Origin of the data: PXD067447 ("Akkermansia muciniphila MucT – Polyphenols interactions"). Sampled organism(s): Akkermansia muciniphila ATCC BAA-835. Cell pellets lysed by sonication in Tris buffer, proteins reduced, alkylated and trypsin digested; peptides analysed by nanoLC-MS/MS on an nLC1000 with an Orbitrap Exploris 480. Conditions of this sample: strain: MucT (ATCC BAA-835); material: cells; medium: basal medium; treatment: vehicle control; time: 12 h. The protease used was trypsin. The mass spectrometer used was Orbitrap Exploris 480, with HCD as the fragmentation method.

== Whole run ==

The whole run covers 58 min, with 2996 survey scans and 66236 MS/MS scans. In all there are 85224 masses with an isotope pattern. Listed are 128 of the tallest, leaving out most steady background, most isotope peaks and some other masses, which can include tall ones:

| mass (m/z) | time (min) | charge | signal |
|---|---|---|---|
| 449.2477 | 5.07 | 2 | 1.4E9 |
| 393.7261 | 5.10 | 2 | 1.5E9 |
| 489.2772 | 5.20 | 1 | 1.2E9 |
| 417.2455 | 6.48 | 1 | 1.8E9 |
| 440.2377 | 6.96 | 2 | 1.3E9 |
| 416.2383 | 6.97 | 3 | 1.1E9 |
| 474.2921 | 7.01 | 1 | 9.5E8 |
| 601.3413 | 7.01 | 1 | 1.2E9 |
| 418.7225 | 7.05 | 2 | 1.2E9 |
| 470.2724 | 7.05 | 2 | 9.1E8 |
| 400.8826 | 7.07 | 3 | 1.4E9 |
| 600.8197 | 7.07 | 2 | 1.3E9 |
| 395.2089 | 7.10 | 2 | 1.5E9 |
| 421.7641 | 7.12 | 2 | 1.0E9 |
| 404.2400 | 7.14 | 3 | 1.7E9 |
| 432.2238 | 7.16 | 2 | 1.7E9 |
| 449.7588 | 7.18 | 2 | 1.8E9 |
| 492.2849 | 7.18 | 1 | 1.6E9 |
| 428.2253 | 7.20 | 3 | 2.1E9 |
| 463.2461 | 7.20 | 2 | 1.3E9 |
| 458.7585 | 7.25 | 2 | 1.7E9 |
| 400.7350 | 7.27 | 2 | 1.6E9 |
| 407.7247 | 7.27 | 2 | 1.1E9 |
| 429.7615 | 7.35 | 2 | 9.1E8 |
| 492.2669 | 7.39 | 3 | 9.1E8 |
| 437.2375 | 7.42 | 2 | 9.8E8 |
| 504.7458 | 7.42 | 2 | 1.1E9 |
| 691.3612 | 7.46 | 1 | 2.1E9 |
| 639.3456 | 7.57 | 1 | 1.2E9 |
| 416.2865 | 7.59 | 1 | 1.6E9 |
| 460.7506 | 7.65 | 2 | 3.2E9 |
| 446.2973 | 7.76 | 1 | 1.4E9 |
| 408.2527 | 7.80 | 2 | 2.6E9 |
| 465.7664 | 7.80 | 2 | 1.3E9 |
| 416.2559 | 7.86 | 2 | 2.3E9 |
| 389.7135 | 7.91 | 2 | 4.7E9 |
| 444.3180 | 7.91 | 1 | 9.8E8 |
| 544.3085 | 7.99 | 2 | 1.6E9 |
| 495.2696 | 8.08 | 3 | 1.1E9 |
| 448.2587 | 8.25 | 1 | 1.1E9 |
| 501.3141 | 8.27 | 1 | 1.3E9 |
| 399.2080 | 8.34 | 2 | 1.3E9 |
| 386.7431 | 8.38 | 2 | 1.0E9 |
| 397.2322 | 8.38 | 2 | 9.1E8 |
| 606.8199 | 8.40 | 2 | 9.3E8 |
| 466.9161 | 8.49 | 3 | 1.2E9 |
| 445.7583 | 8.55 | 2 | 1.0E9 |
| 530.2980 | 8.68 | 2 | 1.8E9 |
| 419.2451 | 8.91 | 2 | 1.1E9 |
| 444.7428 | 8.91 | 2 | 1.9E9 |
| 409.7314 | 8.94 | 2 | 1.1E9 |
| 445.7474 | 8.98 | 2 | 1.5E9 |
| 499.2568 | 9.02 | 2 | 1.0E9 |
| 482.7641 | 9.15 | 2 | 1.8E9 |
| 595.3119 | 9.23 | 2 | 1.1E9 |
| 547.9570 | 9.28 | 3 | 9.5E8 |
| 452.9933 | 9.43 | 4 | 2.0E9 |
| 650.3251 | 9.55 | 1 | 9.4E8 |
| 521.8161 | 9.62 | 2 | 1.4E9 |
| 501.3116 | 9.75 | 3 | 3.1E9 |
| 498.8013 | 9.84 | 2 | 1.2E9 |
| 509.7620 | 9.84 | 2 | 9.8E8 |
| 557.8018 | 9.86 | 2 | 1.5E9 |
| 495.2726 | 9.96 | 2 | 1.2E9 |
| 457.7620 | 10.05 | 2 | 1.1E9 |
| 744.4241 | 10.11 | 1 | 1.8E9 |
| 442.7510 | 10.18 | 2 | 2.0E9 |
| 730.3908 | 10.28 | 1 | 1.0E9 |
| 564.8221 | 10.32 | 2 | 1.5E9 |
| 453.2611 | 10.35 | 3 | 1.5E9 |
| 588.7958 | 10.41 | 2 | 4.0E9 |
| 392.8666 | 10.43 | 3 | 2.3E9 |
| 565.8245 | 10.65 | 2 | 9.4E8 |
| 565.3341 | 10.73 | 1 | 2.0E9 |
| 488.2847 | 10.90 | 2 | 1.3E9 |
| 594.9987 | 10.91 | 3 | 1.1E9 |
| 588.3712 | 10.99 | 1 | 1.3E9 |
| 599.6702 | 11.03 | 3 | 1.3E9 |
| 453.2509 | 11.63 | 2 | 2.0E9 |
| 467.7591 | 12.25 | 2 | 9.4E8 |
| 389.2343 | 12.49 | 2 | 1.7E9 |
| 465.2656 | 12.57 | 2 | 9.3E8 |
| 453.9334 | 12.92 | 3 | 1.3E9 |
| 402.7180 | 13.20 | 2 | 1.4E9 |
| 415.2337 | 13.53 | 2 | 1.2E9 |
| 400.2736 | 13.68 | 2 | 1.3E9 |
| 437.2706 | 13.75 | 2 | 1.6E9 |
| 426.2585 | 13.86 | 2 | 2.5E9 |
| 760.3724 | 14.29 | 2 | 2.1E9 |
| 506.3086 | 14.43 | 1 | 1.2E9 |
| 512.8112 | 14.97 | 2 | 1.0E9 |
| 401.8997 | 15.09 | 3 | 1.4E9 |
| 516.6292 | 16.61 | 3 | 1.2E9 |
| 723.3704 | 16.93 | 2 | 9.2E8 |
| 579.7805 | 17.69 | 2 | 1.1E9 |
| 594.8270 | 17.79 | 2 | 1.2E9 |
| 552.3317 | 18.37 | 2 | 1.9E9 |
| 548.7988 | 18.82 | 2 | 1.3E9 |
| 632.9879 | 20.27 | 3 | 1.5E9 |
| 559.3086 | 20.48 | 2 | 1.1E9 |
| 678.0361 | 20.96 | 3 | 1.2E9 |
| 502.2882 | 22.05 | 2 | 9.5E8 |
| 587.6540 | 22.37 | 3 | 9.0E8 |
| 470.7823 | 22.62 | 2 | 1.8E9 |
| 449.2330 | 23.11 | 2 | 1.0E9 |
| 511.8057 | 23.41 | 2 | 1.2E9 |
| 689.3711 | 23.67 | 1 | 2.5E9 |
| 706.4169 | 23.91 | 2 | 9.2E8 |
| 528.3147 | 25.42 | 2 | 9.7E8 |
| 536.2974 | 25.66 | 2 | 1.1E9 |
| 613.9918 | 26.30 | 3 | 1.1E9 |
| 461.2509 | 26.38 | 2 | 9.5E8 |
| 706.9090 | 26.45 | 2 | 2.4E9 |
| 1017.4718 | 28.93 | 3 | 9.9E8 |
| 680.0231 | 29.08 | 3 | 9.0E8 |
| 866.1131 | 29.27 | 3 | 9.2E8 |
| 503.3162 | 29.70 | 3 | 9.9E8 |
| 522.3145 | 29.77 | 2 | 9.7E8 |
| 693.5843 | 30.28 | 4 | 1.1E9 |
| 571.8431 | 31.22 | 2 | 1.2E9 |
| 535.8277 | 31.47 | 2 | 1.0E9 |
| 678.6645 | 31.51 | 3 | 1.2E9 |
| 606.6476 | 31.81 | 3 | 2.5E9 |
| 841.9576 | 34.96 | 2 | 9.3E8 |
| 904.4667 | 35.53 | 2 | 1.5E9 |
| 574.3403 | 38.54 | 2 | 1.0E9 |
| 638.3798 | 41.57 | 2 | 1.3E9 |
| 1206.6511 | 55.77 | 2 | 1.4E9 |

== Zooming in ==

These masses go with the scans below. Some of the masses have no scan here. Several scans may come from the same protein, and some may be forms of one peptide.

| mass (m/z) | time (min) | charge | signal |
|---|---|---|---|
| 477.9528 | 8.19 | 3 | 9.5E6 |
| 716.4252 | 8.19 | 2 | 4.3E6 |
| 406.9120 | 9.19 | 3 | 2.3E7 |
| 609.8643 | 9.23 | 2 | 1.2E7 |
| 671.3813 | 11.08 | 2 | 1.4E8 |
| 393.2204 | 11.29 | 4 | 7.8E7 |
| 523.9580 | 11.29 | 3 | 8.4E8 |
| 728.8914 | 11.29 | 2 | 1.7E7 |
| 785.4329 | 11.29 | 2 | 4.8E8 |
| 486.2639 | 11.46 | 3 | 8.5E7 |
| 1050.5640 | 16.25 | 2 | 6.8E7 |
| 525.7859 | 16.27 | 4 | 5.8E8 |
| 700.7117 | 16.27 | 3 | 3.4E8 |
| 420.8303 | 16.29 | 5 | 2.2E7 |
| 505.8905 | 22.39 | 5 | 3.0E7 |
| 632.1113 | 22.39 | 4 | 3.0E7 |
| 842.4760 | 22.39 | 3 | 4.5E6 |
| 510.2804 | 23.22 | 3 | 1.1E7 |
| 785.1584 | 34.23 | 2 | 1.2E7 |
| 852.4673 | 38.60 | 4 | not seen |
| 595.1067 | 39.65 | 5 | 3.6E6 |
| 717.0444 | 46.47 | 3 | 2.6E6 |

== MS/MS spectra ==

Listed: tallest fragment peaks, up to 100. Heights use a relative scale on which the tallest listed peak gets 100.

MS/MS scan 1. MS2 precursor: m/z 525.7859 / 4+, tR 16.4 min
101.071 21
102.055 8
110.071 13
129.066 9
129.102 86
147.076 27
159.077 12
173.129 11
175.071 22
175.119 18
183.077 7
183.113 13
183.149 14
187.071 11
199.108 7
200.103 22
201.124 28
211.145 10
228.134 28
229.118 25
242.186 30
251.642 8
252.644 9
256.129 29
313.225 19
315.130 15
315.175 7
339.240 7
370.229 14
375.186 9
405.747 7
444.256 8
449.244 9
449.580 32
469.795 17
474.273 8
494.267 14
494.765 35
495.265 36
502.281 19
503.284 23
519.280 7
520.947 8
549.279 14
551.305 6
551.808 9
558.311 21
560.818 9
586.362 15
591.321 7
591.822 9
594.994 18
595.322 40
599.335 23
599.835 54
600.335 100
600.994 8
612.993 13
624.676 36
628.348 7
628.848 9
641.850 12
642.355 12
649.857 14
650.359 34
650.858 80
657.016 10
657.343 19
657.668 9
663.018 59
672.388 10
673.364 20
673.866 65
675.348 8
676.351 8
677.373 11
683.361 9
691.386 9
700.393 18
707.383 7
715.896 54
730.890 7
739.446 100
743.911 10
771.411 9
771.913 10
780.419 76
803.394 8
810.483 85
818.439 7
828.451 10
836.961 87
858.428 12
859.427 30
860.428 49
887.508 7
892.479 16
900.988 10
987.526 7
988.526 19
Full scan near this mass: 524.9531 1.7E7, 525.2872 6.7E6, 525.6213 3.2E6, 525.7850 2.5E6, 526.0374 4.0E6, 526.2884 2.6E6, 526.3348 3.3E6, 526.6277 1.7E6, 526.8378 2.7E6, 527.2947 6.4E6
Labelled peaks: 836.961: y14^2+, 780.419: y13^2+, 663.018: y17^3+, 715.896: y12^2+, 624.676: y16^3+, 201.124: a2, 229.118: b2, 558.311: y14^3+, 101.071: imm(Q), 175.119: y1, 892.479: y15-NH3^2+, 586.362: y9^2+, 315.130: int. DAQ, 549.279: y4, 677.373: y5, 828.451: y14-NH3^2+, 900.988: y15^2+, 672.388: y11^2+, 771.913: y13-NH3^2+, 771.411: y13-H2O^2+, 102.055: imm(E), 600.994: y15^3+, 444.256: y7^2+, 818.439: b15-NH3^2+, 887.508: y7, 339.240: int. KPI, 707.383: y12-NH3^2+
ID: IDAQLESGDRKPIKTWSR, probability 0.99
Protein: Small ribosomal subunit protein uS19 (rpsS, B2UMT6)

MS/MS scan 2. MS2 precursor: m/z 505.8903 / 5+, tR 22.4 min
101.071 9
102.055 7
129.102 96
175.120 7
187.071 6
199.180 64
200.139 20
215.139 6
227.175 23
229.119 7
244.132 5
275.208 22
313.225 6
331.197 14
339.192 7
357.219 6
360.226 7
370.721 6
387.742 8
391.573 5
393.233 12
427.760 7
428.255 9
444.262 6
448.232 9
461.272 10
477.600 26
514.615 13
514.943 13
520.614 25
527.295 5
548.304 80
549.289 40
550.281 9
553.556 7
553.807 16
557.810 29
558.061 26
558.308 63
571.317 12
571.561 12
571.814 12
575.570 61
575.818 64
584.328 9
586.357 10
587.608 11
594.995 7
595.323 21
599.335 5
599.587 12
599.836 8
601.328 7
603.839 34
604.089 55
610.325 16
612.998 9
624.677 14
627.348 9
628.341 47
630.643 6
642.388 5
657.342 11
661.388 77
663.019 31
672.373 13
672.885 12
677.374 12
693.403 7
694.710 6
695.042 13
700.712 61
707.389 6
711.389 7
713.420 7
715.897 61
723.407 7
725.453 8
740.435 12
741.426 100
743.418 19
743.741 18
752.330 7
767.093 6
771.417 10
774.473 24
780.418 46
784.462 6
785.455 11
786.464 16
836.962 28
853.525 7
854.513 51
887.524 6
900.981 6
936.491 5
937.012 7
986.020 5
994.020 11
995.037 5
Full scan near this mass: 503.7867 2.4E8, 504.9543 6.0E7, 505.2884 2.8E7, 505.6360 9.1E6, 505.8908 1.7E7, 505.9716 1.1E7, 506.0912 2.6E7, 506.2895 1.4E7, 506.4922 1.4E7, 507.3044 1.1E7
Relative to scan 1, this peptide measures about 425.30 Da heavier. Shared peaks include scan 1's y11^2+, y12^2+, y13^2+, y14^2+, y14^3+, y15^2+, y16^3+ and y17^3+.
Labelled peaks: 199.180: a2, 558.308: y14^3+, 715.897: y12^2+, 700.712: y18^3+, 780.418: y13^2+, 549.289: y4, 663.019: y17^3+, 836.962: y14^2+, 477.600: y12^3+, 520.614: y13^3+, 227.175: b2, 743.418: y19^3+, 624.677: y16^3+, 672.373: y11^2+, 677.374: y5, 994.020: y17^2+, 586.357: y9^2+, 771.417: y13-H2O^2+, 101.071: imm(Q), 448.232: y3, 725.453: b7, 102.055: imm(E), 339.192: y5^2+, 175.120: y1, 693.403: b19^3+, 853.525: b8, 767.093: y20^3+, 707.389: y12-NH3^2+, 900.981: y15^2+, 444.262: y7^2+, 887.524: y7, 313.225: int. LAK, 936.491: y16^2+
ID: LLAKIDAQLESGDRKPIKTWSR, probability 0.99
Protein: Small ribosomal subunit protein uS19 (rpsS, B2UMT6)

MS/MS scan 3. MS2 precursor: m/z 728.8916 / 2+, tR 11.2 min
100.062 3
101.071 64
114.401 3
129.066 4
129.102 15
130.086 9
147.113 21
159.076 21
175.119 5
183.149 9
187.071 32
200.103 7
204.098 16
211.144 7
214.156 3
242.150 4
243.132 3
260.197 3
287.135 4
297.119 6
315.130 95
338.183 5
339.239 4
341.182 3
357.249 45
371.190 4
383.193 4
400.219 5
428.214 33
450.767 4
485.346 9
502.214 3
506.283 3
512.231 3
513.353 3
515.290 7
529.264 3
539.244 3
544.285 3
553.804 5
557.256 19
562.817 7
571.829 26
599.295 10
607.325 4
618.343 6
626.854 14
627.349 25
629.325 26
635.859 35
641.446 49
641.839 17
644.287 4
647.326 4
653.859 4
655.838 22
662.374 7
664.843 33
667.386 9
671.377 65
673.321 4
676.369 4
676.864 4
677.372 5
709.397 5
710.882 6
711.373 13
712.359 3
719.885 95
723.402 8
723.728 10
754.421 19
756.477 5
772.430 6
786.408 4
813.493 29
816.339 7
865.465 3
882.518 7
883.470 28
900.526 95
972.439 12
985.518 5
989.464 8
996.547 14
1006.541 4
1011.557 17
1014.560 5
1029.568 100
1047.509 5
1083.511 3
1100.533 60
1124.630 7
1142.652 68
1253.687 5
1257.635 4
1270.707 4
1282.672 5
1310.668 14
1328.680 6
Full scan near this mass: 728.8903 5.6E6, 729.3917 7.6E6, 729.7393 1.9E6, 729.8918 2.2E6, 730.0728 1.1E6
Labelled peaks: 1029.568: y9, 719.885: precursor-H2O^2+, 900.526: y8, 315.130: b3, 1142.652: y10, 671.377: y12^2+, 101.071: imm(Q), 1100.533: b10, 641.446: y5, 357.249: y3, 635.859: y11^2+, 428.214: b4, 187.071: b2, 813.493: y7, 571.829: y10^2+, 627.349: y11-NH3^2+, 655.838: b12^2+, 159.076: a2, 147.113: y1, 557.256: b5, 1011.557: y9-H2O, 129.102: y1-H2O, 626.854: y11-H2O^2+, 1310.668: b12, 972.439: b9, 599.295: b11^2+, 130.086: y1-NH3, 485.346: y4, 183.149: int. PI-CO, 816.339: b8, 882.518: y8-H2O, 211.144: int. PI, 515.290: y9^2+, 200.103: int. AQ, 662.374: y12-H2O^2+, 297.119: b3-H2O, 1282.672: a12, 400.219: a4, 756.477: y6, 1253.687: y11-NH3, 450.767: y8^2+, 242.150: int. QL, 339.239: y3-H2O, 1270.707: y11, 371.190: int. QLE, 644.287: b6, 287.135: a3, 647.326: b12-NH3^2+, 243.132: int. LE, 529.264: a5, 260.197: y2, 214.156: int. QL-CO, 1083.511: b10-NH3, 506.283: y9-H2O^2+, 539.244: b5-H2O
ID: DAQLESGDRKPIK, probability 0.99
Protein: Small ribosomal subunit protein uS19 (rpsS, B2UMT6)

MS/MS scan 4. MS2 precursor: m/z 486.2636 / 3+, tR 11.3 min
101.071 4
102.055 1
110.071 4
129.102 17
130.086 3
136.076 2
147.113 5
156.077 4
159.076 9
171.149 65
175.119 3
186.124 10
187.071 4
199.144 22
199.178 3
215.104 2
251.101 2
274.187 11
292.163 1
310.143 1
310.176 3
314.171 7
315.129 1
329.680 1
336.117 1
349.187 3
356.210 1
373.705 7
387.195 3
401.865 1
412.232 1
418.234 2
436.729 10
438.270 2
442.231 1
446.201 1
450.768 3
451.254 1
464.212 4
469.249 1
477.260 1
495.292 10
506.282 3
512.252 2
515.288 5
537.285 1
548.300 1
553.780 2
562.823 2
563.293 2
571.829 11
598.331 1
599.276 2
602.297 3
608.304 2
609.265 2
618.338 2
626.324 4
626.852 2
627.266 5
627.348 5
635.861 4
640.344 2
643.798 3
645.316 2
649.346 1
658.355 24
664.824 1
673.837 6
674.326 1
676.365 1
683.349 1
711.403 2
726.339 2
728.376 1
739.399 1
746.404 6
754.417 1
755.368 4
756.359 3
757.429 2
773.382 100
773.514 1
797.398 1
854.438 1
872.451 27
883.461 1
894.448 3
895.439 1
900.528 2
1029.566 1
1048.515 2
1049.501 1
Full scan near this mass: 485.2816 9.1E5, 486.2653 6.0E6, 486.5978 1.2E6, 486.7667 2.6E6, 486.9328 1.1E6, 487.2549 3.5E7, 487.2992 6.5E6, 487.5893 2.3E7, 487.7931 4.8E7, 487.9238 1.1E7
The same neutral mass as scan 3, at another charge and at about the same time. Shared peaks include that scan's b3, y1, y8, y8^2+, y9, y9^2+, y10^2+ and y11^2+.
Labelled peaks: 129.102: y1-H2O, 571.829: y10^2+, 159.076: a2, 515.288: y9^2+, 627.348: y11-NH3^2+, 627.266: b6-NH3, 147.113: y1, 635.861: y11^2+, 101.071: imm(Q), 187.071: b2, 450.768: y8^2+, 506.282: y9-H2O^2+, 130.086: y1-NH3, 626.852: y11-H2O^2+, 900.528: y8, 562.823: y10-H2O^2+, 315.129: b3, 1029.566: y9, 102.055: imm(E)
ID: DAQLESGDRKPIK, probability 0.80 or none of these, probability 0.20
Protein: Small ribosomal subunit protein uS19 (rpsS, B2UMT6), if the peptide is right

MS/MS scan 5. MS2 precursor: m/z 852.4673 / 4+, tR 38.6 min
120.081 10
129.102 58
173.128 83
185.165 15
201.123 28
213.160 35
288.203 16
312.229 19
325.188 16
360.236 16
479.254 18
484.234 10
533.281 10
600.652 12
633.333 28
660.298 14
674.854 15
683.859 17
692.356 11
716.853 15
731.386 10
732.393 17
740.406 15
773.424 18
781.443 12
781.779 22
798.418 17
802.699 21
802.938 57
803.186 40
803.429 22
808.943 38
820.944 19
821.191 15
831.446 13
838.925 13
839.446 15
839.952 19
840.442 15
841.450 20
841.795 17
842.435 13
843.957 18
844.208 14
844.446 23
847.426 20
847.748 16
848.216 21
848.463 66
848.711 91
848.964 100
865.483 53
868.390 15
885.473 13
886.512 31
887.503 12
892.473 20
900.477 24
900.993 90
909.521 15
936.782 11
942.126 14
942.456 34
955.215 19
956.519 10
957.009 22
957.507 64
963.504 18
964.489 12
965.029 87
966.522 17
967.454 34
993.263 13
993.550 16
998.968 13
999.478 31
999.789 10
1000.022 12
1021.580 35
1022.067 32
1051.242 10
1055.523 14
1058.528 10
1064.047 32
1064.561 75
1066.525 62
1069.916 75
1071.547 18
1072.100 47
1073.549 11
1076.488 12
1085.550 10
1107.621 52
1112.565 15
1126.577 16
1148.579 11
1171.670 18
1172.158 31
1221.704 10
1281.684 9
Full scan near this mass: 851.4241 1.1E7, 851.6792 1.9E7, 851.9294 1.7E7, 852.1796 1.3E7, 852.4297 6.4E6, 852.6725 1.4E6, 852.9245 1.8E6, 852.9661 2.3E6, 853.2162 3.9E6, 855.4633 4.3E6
Labelled peaks: -
ID: unknown

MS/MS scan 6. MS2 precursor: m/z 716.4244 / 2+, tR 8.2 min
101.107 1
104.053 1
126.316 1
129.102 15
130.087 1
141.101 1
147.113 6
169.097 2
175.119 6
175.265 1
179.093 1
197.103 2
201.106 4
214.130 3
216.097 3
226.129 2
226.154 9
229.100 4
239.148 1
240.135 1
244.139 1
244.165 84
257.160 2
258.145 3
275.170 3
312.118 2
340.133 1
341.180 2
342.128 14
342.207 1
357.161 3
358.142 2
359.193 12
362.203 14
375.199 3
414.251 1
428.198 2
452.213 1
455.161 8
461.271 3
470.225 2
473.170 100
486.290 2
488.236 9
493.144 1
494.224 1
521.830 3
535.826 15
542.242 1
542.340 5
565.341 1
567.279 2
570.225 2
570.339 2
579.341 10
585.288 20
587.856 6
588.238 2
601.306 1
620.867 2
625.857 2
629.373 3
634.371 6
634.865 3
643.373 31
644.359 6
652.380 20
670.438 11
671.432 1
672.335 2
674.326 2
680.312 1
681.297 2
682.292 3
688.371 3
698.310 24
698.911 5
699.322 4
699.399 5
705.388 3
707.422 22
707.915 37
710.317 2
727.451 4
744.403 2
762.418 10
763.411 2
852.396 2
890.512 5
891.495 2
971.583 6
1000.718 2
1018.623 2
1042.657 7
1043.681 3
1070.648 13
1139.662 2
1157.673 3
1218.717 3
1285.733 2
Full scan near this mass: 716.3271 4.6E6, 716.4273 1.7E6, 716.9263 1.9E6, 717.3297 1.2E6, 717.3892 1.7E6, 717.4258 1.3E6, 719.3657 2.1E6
Labelled peaks: 707.915: precursor-NH3^2+, 643.373: b12^2+, 707.422: precursor-H2O^2+, 535.826: b10^2+, 129.102: y1-H2O, 362.203: y3, 1070.648: b10, 670.438: b6, 579.341: b11^2+, 762.418: y7, 1042.657: a10, 634.371: b12-H2O^2+, 147.113: y1, 971.583: b9, 542.340: b5, 890.512: y8, 727.451: b7, 634.865: b12-NH3^2+, 258.145: y2-NH3, 461.271: y4, 1157.673: b11, 688.371: y6-NH3, 1218.717: y11, 705.388: y6, 275.170: y2, 214.130: b2, 486.290: b9^2+, 1139.662: b11-H2O, 197.103: b2-NH3, 570.339: b11-H2O^2+, 257.160: y2-H2O, 1285.733: b12, 744.403: y7-H2O, 1018.623: y9, 130.087: y1-NH3, 414.251: b4, 101.107: imm(K)
ID: GRSLKKGPFVSQK, probability 0.99
Protein: Small ribosomal subunit protein uS19 (rpsS, B2UMT6)

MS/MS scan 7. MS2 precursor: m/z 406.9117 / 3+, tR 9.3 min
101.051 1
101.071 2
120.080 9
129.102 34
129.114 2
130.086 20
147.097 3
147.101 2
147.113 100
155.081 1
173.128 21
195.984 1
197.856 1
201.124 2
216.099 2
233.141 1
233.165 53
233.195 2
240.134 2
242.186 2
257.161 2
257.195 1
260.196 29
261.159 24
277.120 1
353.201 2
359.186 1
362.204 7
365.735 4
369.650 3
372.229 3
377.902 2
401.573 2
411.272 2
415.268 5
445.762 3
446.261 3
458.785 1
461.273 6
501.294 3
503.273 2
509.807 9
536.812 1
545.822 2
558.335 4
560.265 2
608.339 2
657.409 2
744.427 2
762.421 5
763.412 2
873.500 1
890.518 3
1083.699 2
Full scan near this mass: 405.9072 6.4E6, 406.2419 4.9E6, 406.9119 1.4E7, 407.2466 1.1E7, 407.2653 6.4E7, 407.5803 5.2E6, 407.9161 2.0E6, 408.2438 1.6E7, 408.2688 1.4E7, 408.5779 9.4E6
Compared with scan 6, the neutral mass is about 213.12 Da lighter. The peaks in common include scan 6's y1, y3, y4, y7 and y8. Moved by the same mass, divided by the ion's charge: scan 6's b4 to 201.124 (b2 here), b12^2+ to 536.812 (b10^2+ here).
Labelled peaks: 147.113: y1, 129.102: y1-H2O, 173.128: a2, 130.086: y1-NH3, 120.080: imm(F), 509.807: y9^2+, 362.204: y3, 461.273: y4, 762.421: y7, 890.518: y8, 446.261: y8^2+ isotope, 501.294: y9-NH3^2+, 445.762: y8^2+, 101.071: imm(Q), 201.124: b2, 242.186: int. LK, 216.099: int. SQ, 377.902: y10^3+, 608.339: y5, 257.161: y2-H2O, 411.272: int. KKGP, 353.201: y6^2+, 536.812: b10^2+, 155.081: int. GP
ID: SLKKGPFVSQK, probability 0.99
Protein: Small ribosomal subunit protein uS19 (rpsS, B2UMT6)

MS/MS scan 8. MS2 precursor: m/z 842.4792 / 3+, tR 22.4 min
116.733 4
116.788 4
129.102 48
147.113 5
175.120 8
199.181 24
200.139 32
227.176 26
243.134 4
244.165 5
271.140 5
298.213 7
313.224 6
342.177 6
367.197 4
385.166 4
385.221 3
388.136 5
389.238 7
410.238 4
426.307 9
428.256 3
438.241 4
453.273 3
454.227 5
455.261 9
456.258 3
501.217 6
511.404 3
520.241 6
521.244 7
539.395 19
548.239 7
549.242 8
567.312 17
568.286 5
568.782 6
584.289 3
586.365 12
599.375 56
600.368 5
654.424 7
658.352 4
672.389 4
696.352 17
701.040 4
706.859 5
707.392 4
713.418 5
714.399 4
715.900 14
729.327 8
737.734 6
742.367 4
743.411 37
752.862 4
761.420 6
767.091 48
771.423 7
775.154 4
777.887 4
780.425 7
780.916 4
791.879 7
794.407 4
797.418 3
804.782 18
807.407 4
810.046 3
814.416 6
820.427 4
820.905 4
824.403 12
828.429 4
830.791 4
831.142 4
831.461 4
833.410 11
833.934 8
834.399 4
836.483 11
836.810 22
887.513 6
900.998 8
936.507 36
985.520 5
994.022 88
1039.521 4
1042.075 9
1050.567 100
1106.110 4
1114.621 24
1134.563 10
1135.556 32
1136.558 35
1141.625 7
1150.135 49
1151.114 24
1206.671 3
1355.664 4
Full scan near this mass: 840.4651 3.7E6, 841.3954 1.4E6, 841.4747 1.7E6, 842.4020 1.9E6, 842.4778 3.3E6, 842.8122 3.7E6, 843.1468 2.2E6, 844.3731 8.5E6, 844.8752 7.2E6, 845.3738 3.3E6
Same neutral mass as scan 2, in a different charge state and at about the same time. Shared peaks include scan 2's y11^2+, y12^2+, y13^2+, y15^2+, y16^2+, y17^2+, y19^3+ and y20^3+.
Labelled peaks: 1050.567: y18^2+, 994.022: y17^2+, 1150.135: y20^2+, 767.091: y20^3+, 743.411: y19^3+, 936.507: y16^2+, 200.139: int. AK, 227.176: b2, 199.181: a2, 1114.621: y19^2+, 836.810: precursor-NH3^3+, 539.395: b5, 804.782: y21^3+, 715.900: y12^2+, 586.365: y9^2+, 836.483: precursor-H2O^3+, 426.307: b4, 900.998: y15^2+, 175.120: y1, 780.425: y13^2+, 654.424: b6, 771.423: y13-H2O^2+, 298.213: b3, 1141.625: y20-NH3^2+, 313.224: int. LAK, 887.513: y7, 985.520: y17-NH3^2+, 243.134: int. LE, 672.389: y11^2+, 707.392: y12-NH3^2+, 1106.110: y19-NH3^2+, 1206.671: y21^2+
ID: LLAKIDAQLESGDRKPIKTWSR, probability 0.99
Protein: Small ribosomal subunit protein uS19 (rpsS, B2UMT6)

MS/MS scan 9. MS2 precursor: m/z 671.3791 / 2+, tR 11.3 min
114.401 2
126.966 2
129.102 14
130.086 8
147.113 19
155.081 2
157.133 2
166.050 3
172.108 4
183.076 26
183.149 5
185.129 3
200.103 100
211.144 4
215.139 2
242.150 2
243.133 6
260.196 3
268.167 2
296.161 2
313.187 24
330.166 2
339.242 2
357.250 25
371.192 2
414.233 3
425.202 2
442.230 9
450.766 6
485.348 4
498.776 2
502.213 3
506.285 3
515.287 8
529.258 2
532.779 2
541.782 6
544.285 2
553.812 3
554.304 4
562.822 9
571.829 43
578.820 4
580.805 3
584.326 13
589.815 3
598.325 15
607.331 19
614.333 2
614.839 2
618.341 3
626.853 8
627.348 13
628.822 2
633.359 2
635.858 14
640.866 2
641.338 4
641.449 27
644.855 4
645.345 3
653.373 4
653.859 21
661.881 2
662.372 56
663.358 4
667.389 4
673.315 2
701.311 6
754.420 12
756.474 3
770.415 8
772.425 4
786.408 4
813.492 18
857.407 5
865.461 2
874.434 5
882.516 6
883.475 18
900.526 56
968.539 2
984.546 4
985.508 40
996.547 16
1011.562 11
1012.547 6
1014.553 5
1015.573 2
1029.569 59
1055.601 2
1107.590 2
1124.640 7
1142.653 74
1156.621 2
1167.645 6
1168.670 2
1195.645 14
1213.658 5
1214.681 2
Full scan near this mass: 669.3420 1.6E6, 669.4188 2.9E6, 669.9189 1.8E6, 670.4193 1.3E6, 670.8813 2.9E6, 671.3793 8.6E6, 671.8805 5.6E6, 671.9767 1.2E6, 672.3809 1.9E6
Against scan 3, the neutral mass is about 115.03 Da lighter. Recurring here: that scan's y7, y8, y8^2+, y9, y9^2+, y10, y10^2+ and y11^2+. Shifted by that mass: scan 3's b3 to 200.103 (b2 here), b4 to 313.187 (b3 here), b5 to 442.230 (b4 here), b6 to 529.258 (b5 here), b8 to 701.311 (b7 here).
Labelled peaks: 200.103: b2, 1142.653: y10, 1029.569: y9, 900.526: y8, 662.372: precursor-H2O^2+, 571.829: y10^2+, 985.508: b9, 641.449: y5, 183.076: b2-NH3, 357.250: y3, 313.187: b3, 147.113: y1, 813.492: y7, 598.325: b11^2+, 635.858: y11^2+, 129.102: y1-H2O, 1195.645: b11, 627.348: y11-NH3^2+, 1011.562: y9-H2O, 442.230: b4, 562.822: y10-H2O^2+, 515.287: y9^2+, 626.853: y11-H2O^2+, 130.086: y1-NH3, 1124.640: y10-H2O, 243.133: int. LE, 1012.547: y9-NH3, 701.311: b7, 541.782: b10^2+, 450.766: y8^2+, 1167.645: a11, 882.516: y8-H2O, 857.407: b8, 183.149: int. PI-CO, 485.348: y4, 172.108: a2, 211.144: int. PI, 756.474: y6, 589.815: b11-NH3^2+, 414.233: a4, 260.196: y2, 506.285: y9-H2O^2+, 215.139: int. LE-CO, 673.315: a7, 425.202: b4-NH3, 529.258: b5, 330.166: int. LES, 242.150: int. QL, 371.192: int. QLE, 339.242: y3-H2O, 532.779: b10-H2O^2+, 296.161: b3-NH3
ID: AQLESGDRKPIK, probability 0.99
Protein: Small ribosomal subunit protein uS19 (rpsS, B2UMT6)

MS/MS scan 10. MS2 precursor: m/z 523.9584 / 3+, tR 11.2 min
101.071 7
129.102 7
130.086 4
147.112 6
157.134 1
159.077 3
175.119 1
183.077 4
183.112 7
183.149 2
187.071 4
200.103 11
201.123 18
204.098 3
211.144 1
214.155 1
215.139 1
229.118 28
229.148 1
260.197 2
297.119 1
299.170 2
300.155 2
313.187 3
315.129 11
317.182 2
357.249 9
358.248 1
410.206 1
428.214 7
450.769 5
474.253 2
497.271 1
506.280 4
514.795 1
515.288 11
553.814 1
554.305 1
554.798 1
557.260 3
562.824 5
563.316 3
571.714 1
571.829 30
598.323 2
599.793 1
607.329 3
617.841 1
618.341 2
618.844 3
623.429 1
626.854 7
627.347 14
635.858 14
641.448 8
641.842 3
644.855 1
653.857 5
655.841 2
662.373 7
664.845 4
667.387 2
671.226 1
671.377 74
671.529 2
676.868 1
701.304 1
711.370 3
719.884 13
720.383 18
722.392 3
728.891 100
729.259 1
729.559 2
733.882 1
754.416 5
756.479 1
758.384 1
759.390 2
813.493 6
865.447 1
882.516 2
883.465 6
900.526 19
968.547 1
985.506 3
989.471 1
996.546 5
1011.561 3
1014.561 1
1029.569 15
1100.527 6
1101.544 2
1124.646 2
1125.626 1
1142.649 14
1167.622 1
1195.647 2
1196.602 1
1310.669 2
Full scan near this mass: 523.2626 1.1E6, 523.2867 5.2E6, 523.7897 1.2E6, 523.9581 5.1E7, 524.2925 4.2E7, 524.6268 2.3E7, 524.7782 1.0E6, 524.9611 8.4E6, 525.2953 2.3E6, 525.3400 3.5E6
Compared with scan 3, this peptide measures about 113.08 Da heavier. The two peak together, so the shorter may have broken off the longer in the ion source. Recurring here: scan 3's y8, y8^2+, y9, y9^2+, y10, y10^2+, y11^2+ and y12^2+. Moved by the same mass, divided by the ion's charge: that scan's b2 to 300.155 (b3 here), b3 to 428.214 (b4 here), b11^2+ to 655.841 (b12^2+ here).
Labelled peaks: 728.891: y13^2+, 671.377: y12^2+, 571.829: y10^2+, 229.118: b2, 900.526: y8, 201.123: a2, 720.383: y13-NH3^2+, 1029.569: y9, 627.347: y11-NH3^2+, 635.858: y11^2+, 1142.649: y10, 719.884: y13-H2O^2+, 315.129: int. DAQ, 200.103: int. AQ, 515.288: y9^2+, 357.249: y3, 641.448: y5, 101.071: imm(Q), 428.214: b4, 662.373: y12-H2O^2+, 129.102: y1-H2O, 626.854: y11-H2O^2+, 147.112: y1, 813.493: y7, 562.824: y10-H2O^2+, 450.769: y8^2+, 187.071: int. DA, 506.280: y9-H2O^2+, 130.086: y1-NH3, 159.077: int. DA-CO, 1011.561: y9-H2O, 563.316: y10-NH3^2+, 313.187: int. AQL, 655.841: b12^2+, 882.516: y8-H2O, 183.149: int. PI-CO, 1124.646: y10-H2O, 1310.669: b12, 300.155: b3, 260.197: y2, 410.206: b4-H2O, 1125.626: y10-NH3, 211.144: int. PI, 756.479: y6
ID: IDAQLESGDRKPIK, probability 0.99
Protein: Small ribosomal subunit protein uS19 (rpsS, B2UMT6)

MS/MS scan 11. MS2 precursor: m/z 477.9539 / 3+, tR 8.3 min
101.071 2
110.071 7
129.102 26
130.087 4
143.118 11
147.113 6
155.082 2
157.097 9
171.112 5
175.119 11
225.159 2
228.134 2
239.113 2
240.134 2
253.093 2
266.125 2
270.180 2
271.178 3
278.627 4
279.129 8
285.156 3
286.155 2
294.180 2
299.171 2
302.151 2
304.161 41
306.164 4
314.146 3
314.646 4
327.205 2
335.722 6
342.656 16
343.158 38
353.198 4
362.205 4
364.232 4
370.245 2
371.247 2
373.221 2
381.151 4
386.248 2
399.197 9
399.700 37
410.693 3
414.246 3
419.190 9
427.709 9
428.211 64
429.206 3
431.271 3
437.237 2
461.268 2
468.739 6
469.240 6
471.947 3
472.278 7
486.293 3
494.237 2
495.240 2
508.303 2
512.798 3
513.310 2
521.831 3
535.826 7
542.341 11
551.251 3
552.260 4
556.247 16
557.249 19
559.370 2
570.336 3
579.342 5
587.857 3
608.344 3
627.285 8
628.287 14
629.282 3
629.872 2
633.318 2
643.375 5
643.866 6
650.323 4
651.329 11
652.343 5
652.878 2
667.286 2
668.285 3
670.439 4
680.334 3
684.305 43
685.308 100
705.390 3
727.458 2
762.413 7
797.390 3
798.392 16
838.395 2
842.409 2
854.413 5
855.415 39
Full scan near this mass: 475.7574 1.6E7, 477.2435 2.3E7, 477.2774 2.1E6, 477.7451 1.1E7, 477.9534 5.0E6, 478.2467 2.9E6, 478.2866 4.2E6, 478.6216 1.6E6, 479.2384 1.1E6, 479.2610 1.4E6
Same neutral mass as scan 6, in a different charge state and at about the same time. The peaks in common include that scan's b10^2+, b11^2+, b12^2+, y1, y3, y4, y6 and y7.
Labelled peaks: 129.102: y1-H2O, 542.341: b5, 472.278: precursor-NH3^3+, 762.413: y7, 535.826: b10^2+, 147.113: y1, 335.722: b6^2+, 643.375: b12^2+, 579.342: b11^2+, 670.439: b6, 353.198: y6^2+, 364.232: b7^2+, 362.205: y3, 130.087: y1-NH3, 705.390: y6, 414.246: b4, 486.293: b9^2+, 608.344: y5, 471.947: precursor-H2O^3+, 570.336: b11-H2O^2+, 101.071: imm(Q), 386.248: a4, 327.205: b6-NH3^2+, 461.268: y4, 727.458: b7, 437.237: y8-NH3^2+
ID: GRSLKKGPFVSQK, probability 0.90
Protein: Small ribosomal subunit protein uS19 (rpsS, B2UMT6)
Likely co-fragmented peptide: VGIGAHDER [z=2] - 157.097: b2, 175.119: y1, 270.180: b3, 304.161: y2, 419.190: y3, 556.247: y4, 627.285: y5, 650.323: b7, 684.305: y6, 797.390: y7, 854.413: y8

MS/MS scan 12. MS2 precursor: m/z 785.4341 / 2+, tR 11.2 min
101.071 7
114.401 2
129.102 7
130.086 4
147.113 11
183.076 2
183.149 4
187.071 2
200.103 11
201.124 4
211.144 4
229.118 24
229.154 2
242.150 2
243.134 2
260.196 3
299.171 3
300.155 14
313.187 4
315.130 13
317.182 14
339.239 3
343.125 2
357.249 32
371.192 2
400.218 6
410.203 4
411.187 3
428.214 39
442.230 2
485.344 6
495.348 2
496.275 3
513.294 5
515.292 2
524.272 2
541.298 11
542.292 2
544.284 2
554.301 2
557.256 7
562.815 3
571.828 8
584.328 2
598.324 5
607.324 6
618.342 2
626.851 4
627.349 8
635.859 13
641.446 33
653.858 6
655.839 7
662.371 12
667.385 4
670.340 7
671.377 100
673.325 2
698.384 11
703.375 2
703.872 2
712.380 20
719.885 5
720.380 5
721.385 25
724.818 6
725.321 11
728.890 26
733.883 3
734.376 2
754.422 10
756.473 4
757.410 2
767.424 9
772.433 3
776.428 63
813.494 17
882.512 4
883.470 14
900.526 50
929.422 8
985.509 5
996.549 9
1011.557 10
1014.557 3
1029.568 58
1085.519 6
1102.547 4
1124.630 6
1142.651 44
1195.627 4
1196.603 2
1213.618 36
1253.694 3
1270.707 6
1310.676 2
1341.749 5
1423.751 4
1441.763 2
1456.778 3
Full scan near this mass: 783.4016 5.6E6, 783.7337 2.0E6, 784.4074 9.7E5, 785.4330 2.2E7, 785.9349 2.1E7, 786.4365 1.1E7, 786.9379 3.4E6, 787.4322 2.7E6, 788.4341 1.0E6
The same neutral mass as scan 10, at another charge and at about the same time. Shared peaks include that scan's y8, y9, y9^2+, y10, y10^2+, y11^2+, y12^2+ and y13^2+.
Labelled peaks: 671.377: y12^2+, 776.428: precursor-H2O^2+, 1029.568: y9, 900.526: y8, 1142.651: y10, 428.214: b4, 1213.618: b11, 641.446: y5, 357.249: y3, 728.890: y13^2+, 229.118: b2, 712.380: b13^2+, 813.494: y7, 300.155: b3, 635.859: y11^2+, 315.130: int. DAQ, 662.371: y12-H2O^2+, 200.103: int. AQ, 541.298: b5, 147.113: y1, 1011.557: y9-H2O, 627.349: y11-NH3^2+, 571.828: y10^2+, 929.422: b9, 655.839: b12^2+, 129.102: y1-H2O, 101.071: imm(Q), 670.340: b6, 1270.707: y11, 1085.519: b10, 485.344: y4, 400.218: a4, 720.380: y13-NH3^2+, 1341.749: y12, 719.885: y13-H2O^2+, 201.124: a2, 1423.751: b13, 626.851: y11-H2O^2+, 756.473: y6, 183.149: int. PI-CO, 882.512: y8-H2O, 211.144: int. PI, 130.086: y1-NH3, 313.187: int. AQL, 410.203: b4-H2O, 1253.694: y11-NH3, 411.187: b4-NH3, 339.239: y3-H2O, 260.196: y2, 1456.778: y13, 187.071: int. DA, 524.272: b5-NH3, 703.872: b13-NH3^2+, 1310.676: b12, 703.375: b13-H2O^2+, 515.292: y9^2+, 243.134: int. LE, 371.192: int. QLE, 442.230: int. AQLE, 242.150: int. QL
ID: IDAQLESGDRKPIK, probability 0.99
Protein: Small ribosomal subunit protein uS19 (rpsS, B2UMT6)

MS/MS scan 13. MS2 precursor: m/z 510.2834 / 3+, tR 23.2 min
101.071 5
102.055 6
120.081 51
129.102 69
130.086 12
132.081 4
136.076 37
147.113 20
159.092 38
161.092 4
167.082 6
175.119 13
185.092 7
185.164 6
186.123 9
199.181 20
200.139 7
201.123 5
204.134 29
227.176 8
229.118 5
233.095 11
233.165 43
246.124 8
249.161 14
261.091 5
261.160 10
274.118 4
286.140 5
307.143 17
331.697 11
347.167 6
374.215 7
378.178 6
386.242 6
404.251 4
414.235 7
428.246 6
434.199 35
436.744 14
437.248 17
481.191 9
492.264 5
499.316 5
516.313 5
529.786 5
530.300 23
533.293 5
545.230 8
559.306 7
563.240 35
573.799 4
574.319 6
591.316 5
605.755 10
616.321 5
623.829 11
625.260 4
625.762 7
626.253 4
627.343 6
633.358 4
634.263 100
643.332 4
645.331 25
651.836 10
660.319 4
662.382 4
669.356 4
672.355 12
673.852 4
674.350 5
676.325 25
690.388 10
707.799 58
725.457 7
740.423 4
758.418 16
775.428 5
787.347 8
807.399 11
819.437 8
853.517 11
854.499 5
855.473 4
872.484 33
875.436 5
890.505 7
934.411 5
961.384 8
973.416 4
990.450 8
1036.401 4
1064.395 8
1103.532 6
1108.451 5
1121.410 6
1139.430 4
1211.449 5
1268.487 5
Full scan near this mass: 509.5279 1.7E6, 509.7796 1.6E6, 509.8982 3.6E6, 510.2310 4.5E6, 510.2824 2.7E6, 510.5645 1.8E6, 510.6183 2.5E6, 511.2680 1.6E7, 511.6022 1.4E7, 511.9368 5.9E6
Compared with scan 2, this peptide measures about 996.59 Da lighter. Shared peaks include scan 2's b2, b7, b8 and y1.
Labelled peaks: 563.240: y5, 434.199: y4, 676.325: y6, 199.181: a2, 175.119: y1, 853.517: b8, 651.836: y12^2+, 227.176: b2, 545.230: y5-H2O, 990.450: y9, 725.457: b7, 1103.532: y10, 347.167: y3, 102.055: imm(E), 616.321: y11^2+, 101.071: imm(Q), 669.356: b13-NH3^2+, 973.416: y9-NH3
ID: LLAKIDAQLESGDR, probability 0.99
Protein: Small ribosomal subunit protein uS19 (rpsS, B2UMT6)
Likely co-fragmented peptide: YLKEGVVTSWPNKESLGK [z=4] - 147.113: y1, 204.134: y2, 404.251: y4, 533.293: y5, 591.316: b5, 775.428: y7, 872.484: y8, 890.505: b8

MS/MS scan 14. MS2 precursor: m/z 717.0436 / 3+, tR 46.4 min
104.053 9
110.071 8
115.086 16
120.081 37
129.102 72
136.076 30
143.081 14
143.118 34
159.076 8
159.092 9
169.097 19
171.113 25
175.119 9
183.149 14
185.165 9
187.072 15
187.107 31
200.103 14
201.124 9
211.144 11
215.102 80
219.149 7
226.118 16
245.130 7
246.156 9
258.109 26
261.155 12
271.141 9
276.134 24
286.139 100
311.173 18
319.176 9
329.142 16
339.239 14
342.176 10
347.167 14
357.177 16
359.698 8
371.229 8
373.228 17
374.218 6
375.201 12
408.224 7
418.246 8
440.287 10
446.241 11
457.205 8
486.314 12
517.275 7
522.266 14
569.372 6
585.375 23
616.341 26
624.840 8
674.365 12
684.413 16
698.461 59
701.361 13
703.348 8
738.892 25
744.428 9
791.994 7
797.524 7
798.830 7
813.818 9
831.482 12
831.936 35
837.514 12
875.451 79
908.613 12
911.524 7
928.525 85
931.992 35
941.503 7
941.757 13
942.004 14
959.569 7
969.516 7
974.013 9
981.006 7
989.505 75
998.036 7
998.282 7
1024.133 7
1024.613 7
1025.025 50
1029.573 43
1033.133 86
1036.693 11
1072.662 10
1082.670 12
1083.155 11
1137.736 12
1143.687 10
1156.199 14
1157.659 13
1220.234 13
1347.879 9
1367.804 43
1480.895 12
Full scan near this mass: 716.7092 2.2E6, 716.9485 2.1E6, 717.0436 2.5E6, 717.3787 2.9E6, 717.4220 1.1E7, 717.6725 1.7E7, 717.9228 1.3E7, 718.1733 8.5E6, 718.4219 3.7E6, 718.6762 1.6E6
Labelled peaks: -
ID: unidentified
Seems to contain ions of: VDAAAGAFVPFKLVLPLKTPIPVNFNK [z=4] - 215.102: b2, 261.155: y2, 286.139: b3, 357.177: b4, 408.224: y3, 522.266: y4, 928.525: y8, 1029.573: y9, 1367.804: y12, 1480.895: y13

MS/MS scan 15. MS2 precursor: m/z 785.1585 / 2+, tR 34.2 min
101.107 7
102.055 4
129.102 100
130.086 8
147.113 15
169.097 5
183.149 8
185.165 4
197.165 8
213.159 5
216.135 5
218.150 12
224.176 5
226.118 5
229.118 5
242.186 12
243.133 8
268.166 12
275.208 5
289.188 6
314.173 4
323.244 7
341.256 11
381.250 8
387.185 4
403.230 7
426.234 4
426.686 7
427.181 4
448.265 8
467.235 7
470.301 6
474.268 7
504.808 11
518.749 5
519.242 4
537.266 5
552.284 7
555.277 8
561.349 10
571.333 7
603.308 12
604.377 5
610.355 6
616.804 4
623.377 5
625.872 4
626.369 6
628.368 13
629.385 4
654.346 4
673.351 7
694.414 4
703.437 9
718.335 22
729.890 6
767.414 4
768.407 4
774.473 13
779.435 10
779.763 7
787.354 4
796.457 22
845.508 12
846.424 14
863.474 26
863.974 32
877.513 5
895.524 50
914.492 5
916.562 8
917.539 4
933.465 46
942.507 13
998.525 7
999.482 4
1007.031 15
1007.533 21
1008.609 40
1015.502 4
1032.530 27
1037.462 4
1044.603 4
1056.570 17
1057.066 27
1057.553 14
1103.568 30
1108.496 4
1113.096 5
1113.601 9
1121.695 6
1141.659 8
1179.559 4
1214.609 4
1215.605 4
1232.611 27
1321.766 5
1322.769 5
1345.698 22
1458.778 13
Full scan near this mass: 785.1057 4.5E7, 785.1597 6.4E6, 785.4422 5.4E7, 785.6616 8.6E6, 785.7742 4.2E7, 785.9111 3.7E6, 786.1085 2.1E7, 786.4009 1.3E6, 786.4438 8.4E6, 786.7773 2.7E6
Labelled peaks: -
ID: no peptide assigned
Seems to contain ions of: KLVEGTPAVILEAVSKDEANAAK [z=3] - 147.113: y1, 218.150: y2, 242.186: b2, 289.188: y3, 341.256: b3, 403.230: y4, 474.268: y5, 603.308: y6, 628.368: b6, 718.335: y7, 796.457: b8, 895.524: b9, 933.465: y9, 1008.609: b10, 1032.530: y10, 1103.568: y11, 1121.695: b11, 1232.611: y12, 1321.766: b13, 1345.698: y13, 1458.778: y14

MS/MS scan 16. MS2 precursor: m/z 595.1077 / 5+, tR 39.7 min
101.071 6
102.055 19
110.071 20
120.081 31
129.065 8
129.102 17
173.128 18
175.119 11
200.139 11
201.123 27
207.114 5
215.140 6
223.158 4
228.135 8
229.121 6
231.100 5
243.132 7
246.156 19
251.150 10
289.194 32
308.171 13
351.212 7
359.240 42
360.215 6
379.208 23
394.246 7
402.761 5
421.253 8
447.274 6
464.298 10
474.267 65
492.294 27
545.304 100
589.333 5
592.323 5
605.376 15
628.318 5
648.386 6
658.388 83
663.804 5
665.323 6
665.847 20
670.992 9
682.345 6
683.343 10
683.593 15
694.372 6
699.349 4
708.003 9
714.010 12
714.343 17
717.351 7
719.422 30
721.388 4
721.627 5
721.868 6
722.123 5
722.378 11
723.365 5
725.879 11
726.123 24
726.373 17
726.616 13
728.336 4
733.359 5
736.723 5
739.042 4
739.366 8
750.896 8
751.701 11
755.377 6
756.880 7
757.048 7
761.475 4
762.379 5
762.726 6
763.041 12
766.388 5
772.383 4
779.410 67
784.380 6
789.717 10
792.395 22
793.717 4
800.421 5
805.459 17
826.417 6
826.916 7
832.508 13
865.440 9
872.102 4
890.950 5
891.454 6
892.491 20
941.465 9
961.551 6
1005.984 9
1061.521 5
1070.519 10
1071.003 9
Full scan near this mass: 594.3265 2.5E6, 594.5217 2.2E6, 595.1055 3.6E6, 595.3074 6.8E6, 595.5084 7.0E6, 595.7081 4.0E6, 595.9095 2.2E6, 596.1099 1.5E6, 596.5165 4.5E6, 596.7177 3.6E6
Labelled peaks: -
ID: no reliable match

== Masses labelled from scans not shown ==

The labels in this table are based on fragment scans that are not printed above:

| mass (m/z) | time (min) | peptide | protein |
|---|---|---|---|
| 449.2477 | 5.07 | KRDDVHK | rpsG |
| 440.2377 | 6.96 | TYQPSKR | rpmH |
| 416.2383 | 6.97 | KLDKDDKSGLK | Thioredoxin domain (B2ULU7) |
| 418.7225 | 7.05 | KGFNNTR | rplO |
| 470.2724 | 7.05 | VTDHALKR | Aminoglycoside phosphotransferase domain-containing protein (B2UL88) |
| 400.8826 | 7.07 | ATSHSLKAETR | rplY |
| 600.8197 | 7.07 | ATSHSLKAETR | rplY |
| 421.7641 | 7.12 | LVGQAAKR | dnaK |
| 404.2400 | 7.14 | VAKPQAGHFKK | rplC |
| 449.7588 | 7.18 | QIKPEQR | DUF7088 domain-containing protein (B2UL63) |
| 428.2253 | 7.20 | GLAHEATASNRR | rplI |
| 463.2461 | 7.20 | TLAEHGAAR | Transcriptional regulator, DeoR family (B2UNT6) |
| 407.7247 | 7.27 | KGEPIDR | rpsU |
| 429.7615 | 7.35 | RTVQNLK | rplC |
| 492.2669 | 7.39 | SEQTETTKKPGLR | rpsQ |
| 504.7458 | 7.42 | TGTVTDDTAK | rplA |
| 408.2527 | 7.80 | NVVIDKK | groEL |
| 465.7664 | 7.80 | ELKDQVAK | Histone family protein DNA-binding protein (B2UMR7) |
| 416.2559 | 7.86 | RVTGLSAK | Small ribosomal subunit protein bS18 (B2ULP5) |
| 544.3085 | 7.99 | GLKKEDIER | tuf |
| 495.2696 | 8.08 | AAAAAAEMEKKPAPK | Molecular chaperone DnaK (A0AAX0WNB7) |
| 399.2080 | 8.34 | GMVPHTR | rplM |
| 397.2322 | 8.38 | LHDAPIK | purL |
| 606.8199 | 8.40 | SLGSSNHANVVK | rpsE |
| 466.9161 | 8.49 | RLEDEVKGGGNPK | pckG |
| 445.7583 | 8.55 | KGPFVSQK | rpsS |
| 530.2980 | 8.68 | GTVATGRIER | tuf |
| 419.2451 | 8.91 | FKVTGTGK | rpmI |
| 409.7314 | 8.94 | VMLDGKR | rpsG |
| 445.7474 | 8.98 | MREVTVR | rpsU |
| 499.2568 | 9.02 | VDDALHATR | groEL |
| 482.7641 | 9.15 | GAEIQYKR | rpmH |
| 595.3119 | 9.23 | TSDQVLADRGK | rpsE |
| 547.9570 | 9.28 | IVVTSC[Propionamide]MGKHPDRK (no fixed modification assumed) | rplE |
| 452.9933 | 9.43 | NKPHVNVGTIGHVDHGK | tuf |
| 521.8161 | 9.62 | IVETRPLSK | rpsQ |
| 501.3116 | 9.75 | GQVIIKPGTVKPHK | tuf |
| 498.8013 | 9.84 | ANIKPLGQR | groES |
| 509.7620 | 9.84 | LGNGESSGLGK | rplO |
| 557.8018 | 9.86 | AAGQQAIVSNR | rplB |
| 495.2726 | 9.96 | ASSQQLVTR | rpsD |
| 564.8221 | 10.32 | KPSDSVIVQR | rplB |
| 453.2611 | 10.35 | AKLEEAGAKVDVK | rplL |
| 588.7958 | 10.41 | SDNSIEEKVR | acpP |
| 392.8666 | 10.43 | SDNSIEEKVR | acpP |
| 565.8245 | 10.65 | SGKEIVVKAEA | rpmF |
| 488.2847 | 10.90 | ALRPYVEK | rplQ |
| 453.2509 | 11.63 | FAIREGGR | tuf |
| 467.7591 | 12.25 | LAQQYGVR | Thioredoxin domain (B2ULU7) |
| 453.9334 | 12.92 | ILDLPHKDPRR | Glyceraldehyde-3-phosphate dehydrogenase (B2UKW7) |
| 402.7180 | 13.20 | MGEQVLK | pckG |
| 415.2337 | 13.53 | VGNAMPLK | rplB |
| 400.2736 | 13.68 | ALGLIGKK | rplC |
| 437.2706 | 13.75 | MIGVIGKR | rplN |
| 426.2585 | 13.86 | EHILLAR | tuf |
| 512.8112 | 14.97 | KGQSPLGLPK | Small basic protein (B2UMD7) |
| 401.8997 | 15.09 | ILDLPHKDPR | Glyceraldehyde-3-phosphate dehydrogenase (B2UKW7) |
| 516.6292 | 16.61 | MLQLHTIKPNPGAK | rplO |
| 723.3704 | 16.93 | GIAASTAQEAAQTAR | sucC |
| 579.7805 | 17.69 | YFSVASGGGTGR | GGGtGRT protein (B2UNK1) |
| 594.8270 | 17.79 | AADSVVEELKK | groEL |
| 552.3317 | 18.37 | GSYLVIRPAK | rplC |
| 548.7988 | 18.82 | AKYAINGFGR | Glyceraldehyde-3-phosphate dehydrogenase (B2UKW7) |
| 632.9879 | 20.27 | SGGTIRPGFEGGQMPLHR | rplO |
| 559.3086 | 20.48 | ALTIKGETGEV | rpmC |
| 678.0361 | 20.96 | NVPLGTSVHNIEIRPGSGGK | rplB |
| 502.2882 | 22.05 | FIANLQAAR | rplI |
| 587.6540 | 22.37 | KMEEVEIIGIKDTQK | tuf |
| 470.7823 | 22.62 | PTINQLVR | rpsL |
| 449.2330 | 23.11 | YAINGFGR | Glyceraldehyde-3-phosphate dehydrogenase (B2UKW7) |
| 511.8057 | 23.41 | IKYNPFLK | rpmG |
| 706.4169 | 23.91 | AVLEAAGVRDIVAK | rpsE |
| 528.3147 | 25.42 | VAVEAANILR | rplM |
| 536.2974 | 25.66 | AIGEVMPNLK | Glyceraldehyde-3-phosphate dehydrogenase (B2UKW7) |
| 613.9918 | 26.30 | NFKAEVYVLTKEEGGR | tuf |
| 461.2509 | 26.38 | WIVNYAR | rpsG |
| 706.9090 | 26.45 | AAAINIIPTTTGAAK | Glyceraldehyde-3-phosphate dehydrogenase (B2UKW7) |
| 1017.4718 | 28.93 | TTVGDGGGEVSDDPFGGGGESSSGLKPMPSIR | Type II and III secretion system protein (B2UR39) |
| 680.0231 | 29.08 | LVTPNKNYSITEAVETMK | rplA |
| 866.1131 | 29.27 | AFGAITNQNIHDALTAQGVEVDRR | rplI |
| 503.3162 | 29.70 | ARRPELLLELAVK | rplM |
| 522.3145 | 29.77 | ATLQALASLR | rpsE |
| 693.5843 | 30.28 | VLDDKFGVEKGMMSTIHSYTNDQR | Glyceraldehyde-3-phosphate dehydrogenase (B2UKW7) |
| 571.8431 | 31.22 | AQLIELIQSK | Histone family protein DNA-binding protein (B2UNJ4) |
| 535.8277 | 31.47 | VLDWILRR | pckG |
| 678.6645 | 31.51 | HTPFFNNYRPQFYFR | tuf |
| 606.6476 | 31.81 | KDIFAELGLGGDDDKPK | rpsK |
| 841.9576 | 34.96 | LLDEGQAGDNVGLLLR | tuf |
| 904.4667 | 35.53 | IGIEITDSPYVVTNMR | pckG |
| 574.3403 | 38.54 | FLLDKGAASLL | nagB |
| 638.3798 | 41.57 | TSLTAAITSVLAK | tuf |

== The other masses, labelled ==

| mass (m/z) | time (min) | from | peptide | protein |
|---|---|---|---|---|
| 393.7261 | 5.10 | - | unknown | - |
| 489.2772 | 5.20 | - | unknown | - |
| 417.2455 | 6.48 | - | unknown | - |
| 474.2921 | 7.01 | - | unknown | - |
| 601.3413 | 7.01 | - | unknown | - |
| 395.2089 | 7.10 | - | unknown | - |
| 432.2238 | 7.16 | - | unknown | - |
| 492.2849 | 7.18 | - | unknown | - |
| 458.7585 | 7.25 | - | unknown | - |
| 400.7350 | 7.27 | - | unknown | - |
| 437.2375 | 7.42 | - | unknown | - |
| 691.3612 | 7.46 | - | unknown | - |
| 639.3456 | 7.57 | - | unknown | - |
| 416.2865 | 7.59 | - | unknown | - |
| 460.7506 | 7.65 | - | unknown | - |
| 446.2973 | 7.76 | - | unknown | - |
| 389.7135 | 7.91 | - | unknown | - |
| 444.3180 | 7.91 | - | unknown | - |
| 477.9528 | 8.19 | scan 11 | GRSLKKGPFVSQK | rpsS |
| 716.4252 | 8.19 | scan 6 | GRSLKKGPFVSQK | rpsS |
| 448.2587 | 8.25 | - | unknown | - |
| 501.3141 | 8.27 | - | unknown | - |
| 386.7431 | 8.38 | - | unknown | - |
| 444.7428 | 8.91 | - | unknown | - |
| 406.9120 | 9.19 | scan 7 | SLKKGPFVSQK | rpsS |
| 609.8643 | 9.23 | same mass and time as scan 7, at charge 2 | SLKKGPFVSQK | rpsS |
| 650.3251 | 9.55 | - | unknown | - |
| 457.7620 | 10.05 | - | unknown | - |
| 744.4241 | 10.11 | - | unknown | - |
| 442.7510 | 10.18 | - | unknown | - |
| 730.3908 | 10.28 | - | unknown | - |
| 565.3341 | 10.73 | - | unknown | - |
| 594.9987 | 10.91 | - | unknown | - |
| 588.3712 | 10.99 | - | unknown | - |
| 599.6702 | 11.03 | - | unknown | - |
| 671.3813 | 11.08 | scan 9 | AQLESGDRKPIK | rpsS |
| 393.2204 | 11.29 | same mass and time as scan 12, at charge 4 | IDAQLESGDRKPIK | rpsS |
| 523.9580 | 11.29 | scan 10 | IDAQLESGDRKPIK | rpsS |
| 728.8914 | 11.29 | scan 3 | DAQLESGDRKPIK | rpsS |
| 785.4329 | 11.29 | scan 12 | IDAQLESGDRKPIK | rpsS |
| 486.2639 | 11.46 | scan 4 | DAQLESGDRKPIK (uncertain) | rpsS, if the peptide is right |
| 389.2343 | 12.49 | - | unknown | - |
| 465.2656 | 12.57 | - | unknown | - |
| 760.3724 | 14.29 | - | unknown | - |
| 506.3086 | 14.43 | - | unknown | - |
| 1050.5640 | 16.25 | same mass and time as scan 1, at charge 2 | IDAQLESGDRKPIKTWSR | rpsS |
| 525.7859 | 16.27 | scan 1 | IDAQLESGDRKPIKTWSR | rpsS |
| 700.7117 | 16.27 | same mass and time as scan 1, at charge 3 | IDAQLESGDRKPIKTWSR | rpsS |
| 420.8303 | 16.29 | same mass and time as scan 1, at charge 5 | IDAQLESGDRKPIKTWSR | rpsS |
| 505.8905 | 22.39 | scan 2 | LLAKIDAQLESGDRKPIKTWSR | rpsS |
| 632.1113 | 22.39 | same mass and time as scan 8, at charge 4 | LLAKIDAQLESGDRKPIKTWSR | rpsS |
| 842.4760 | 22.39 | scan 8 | LLAKIDAQLESGDRKPIKTWSR | rpsS |
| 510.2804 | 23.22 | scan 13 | LLAKIDAQLESGDR | rpsS |
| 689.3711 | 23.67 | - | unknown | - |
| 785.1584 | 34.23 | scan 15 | unknown | - |
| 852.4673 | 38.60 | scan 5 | unknown | - |
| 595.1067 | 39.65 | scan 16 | unknown | - |
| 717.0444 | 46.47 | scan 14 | unknown | - |
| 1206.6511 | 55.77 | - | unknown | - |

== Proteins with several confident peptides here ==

- Scans 1, 2, 3, 6, 7, 8, 9, 10, 11, 12 and 13: 8 peptides of Small ribosomal subunit protein uS19 (rpsS, B2UMT6). These scans cover residues 2-36 of its 89 residues. Scan 4 may belong here too.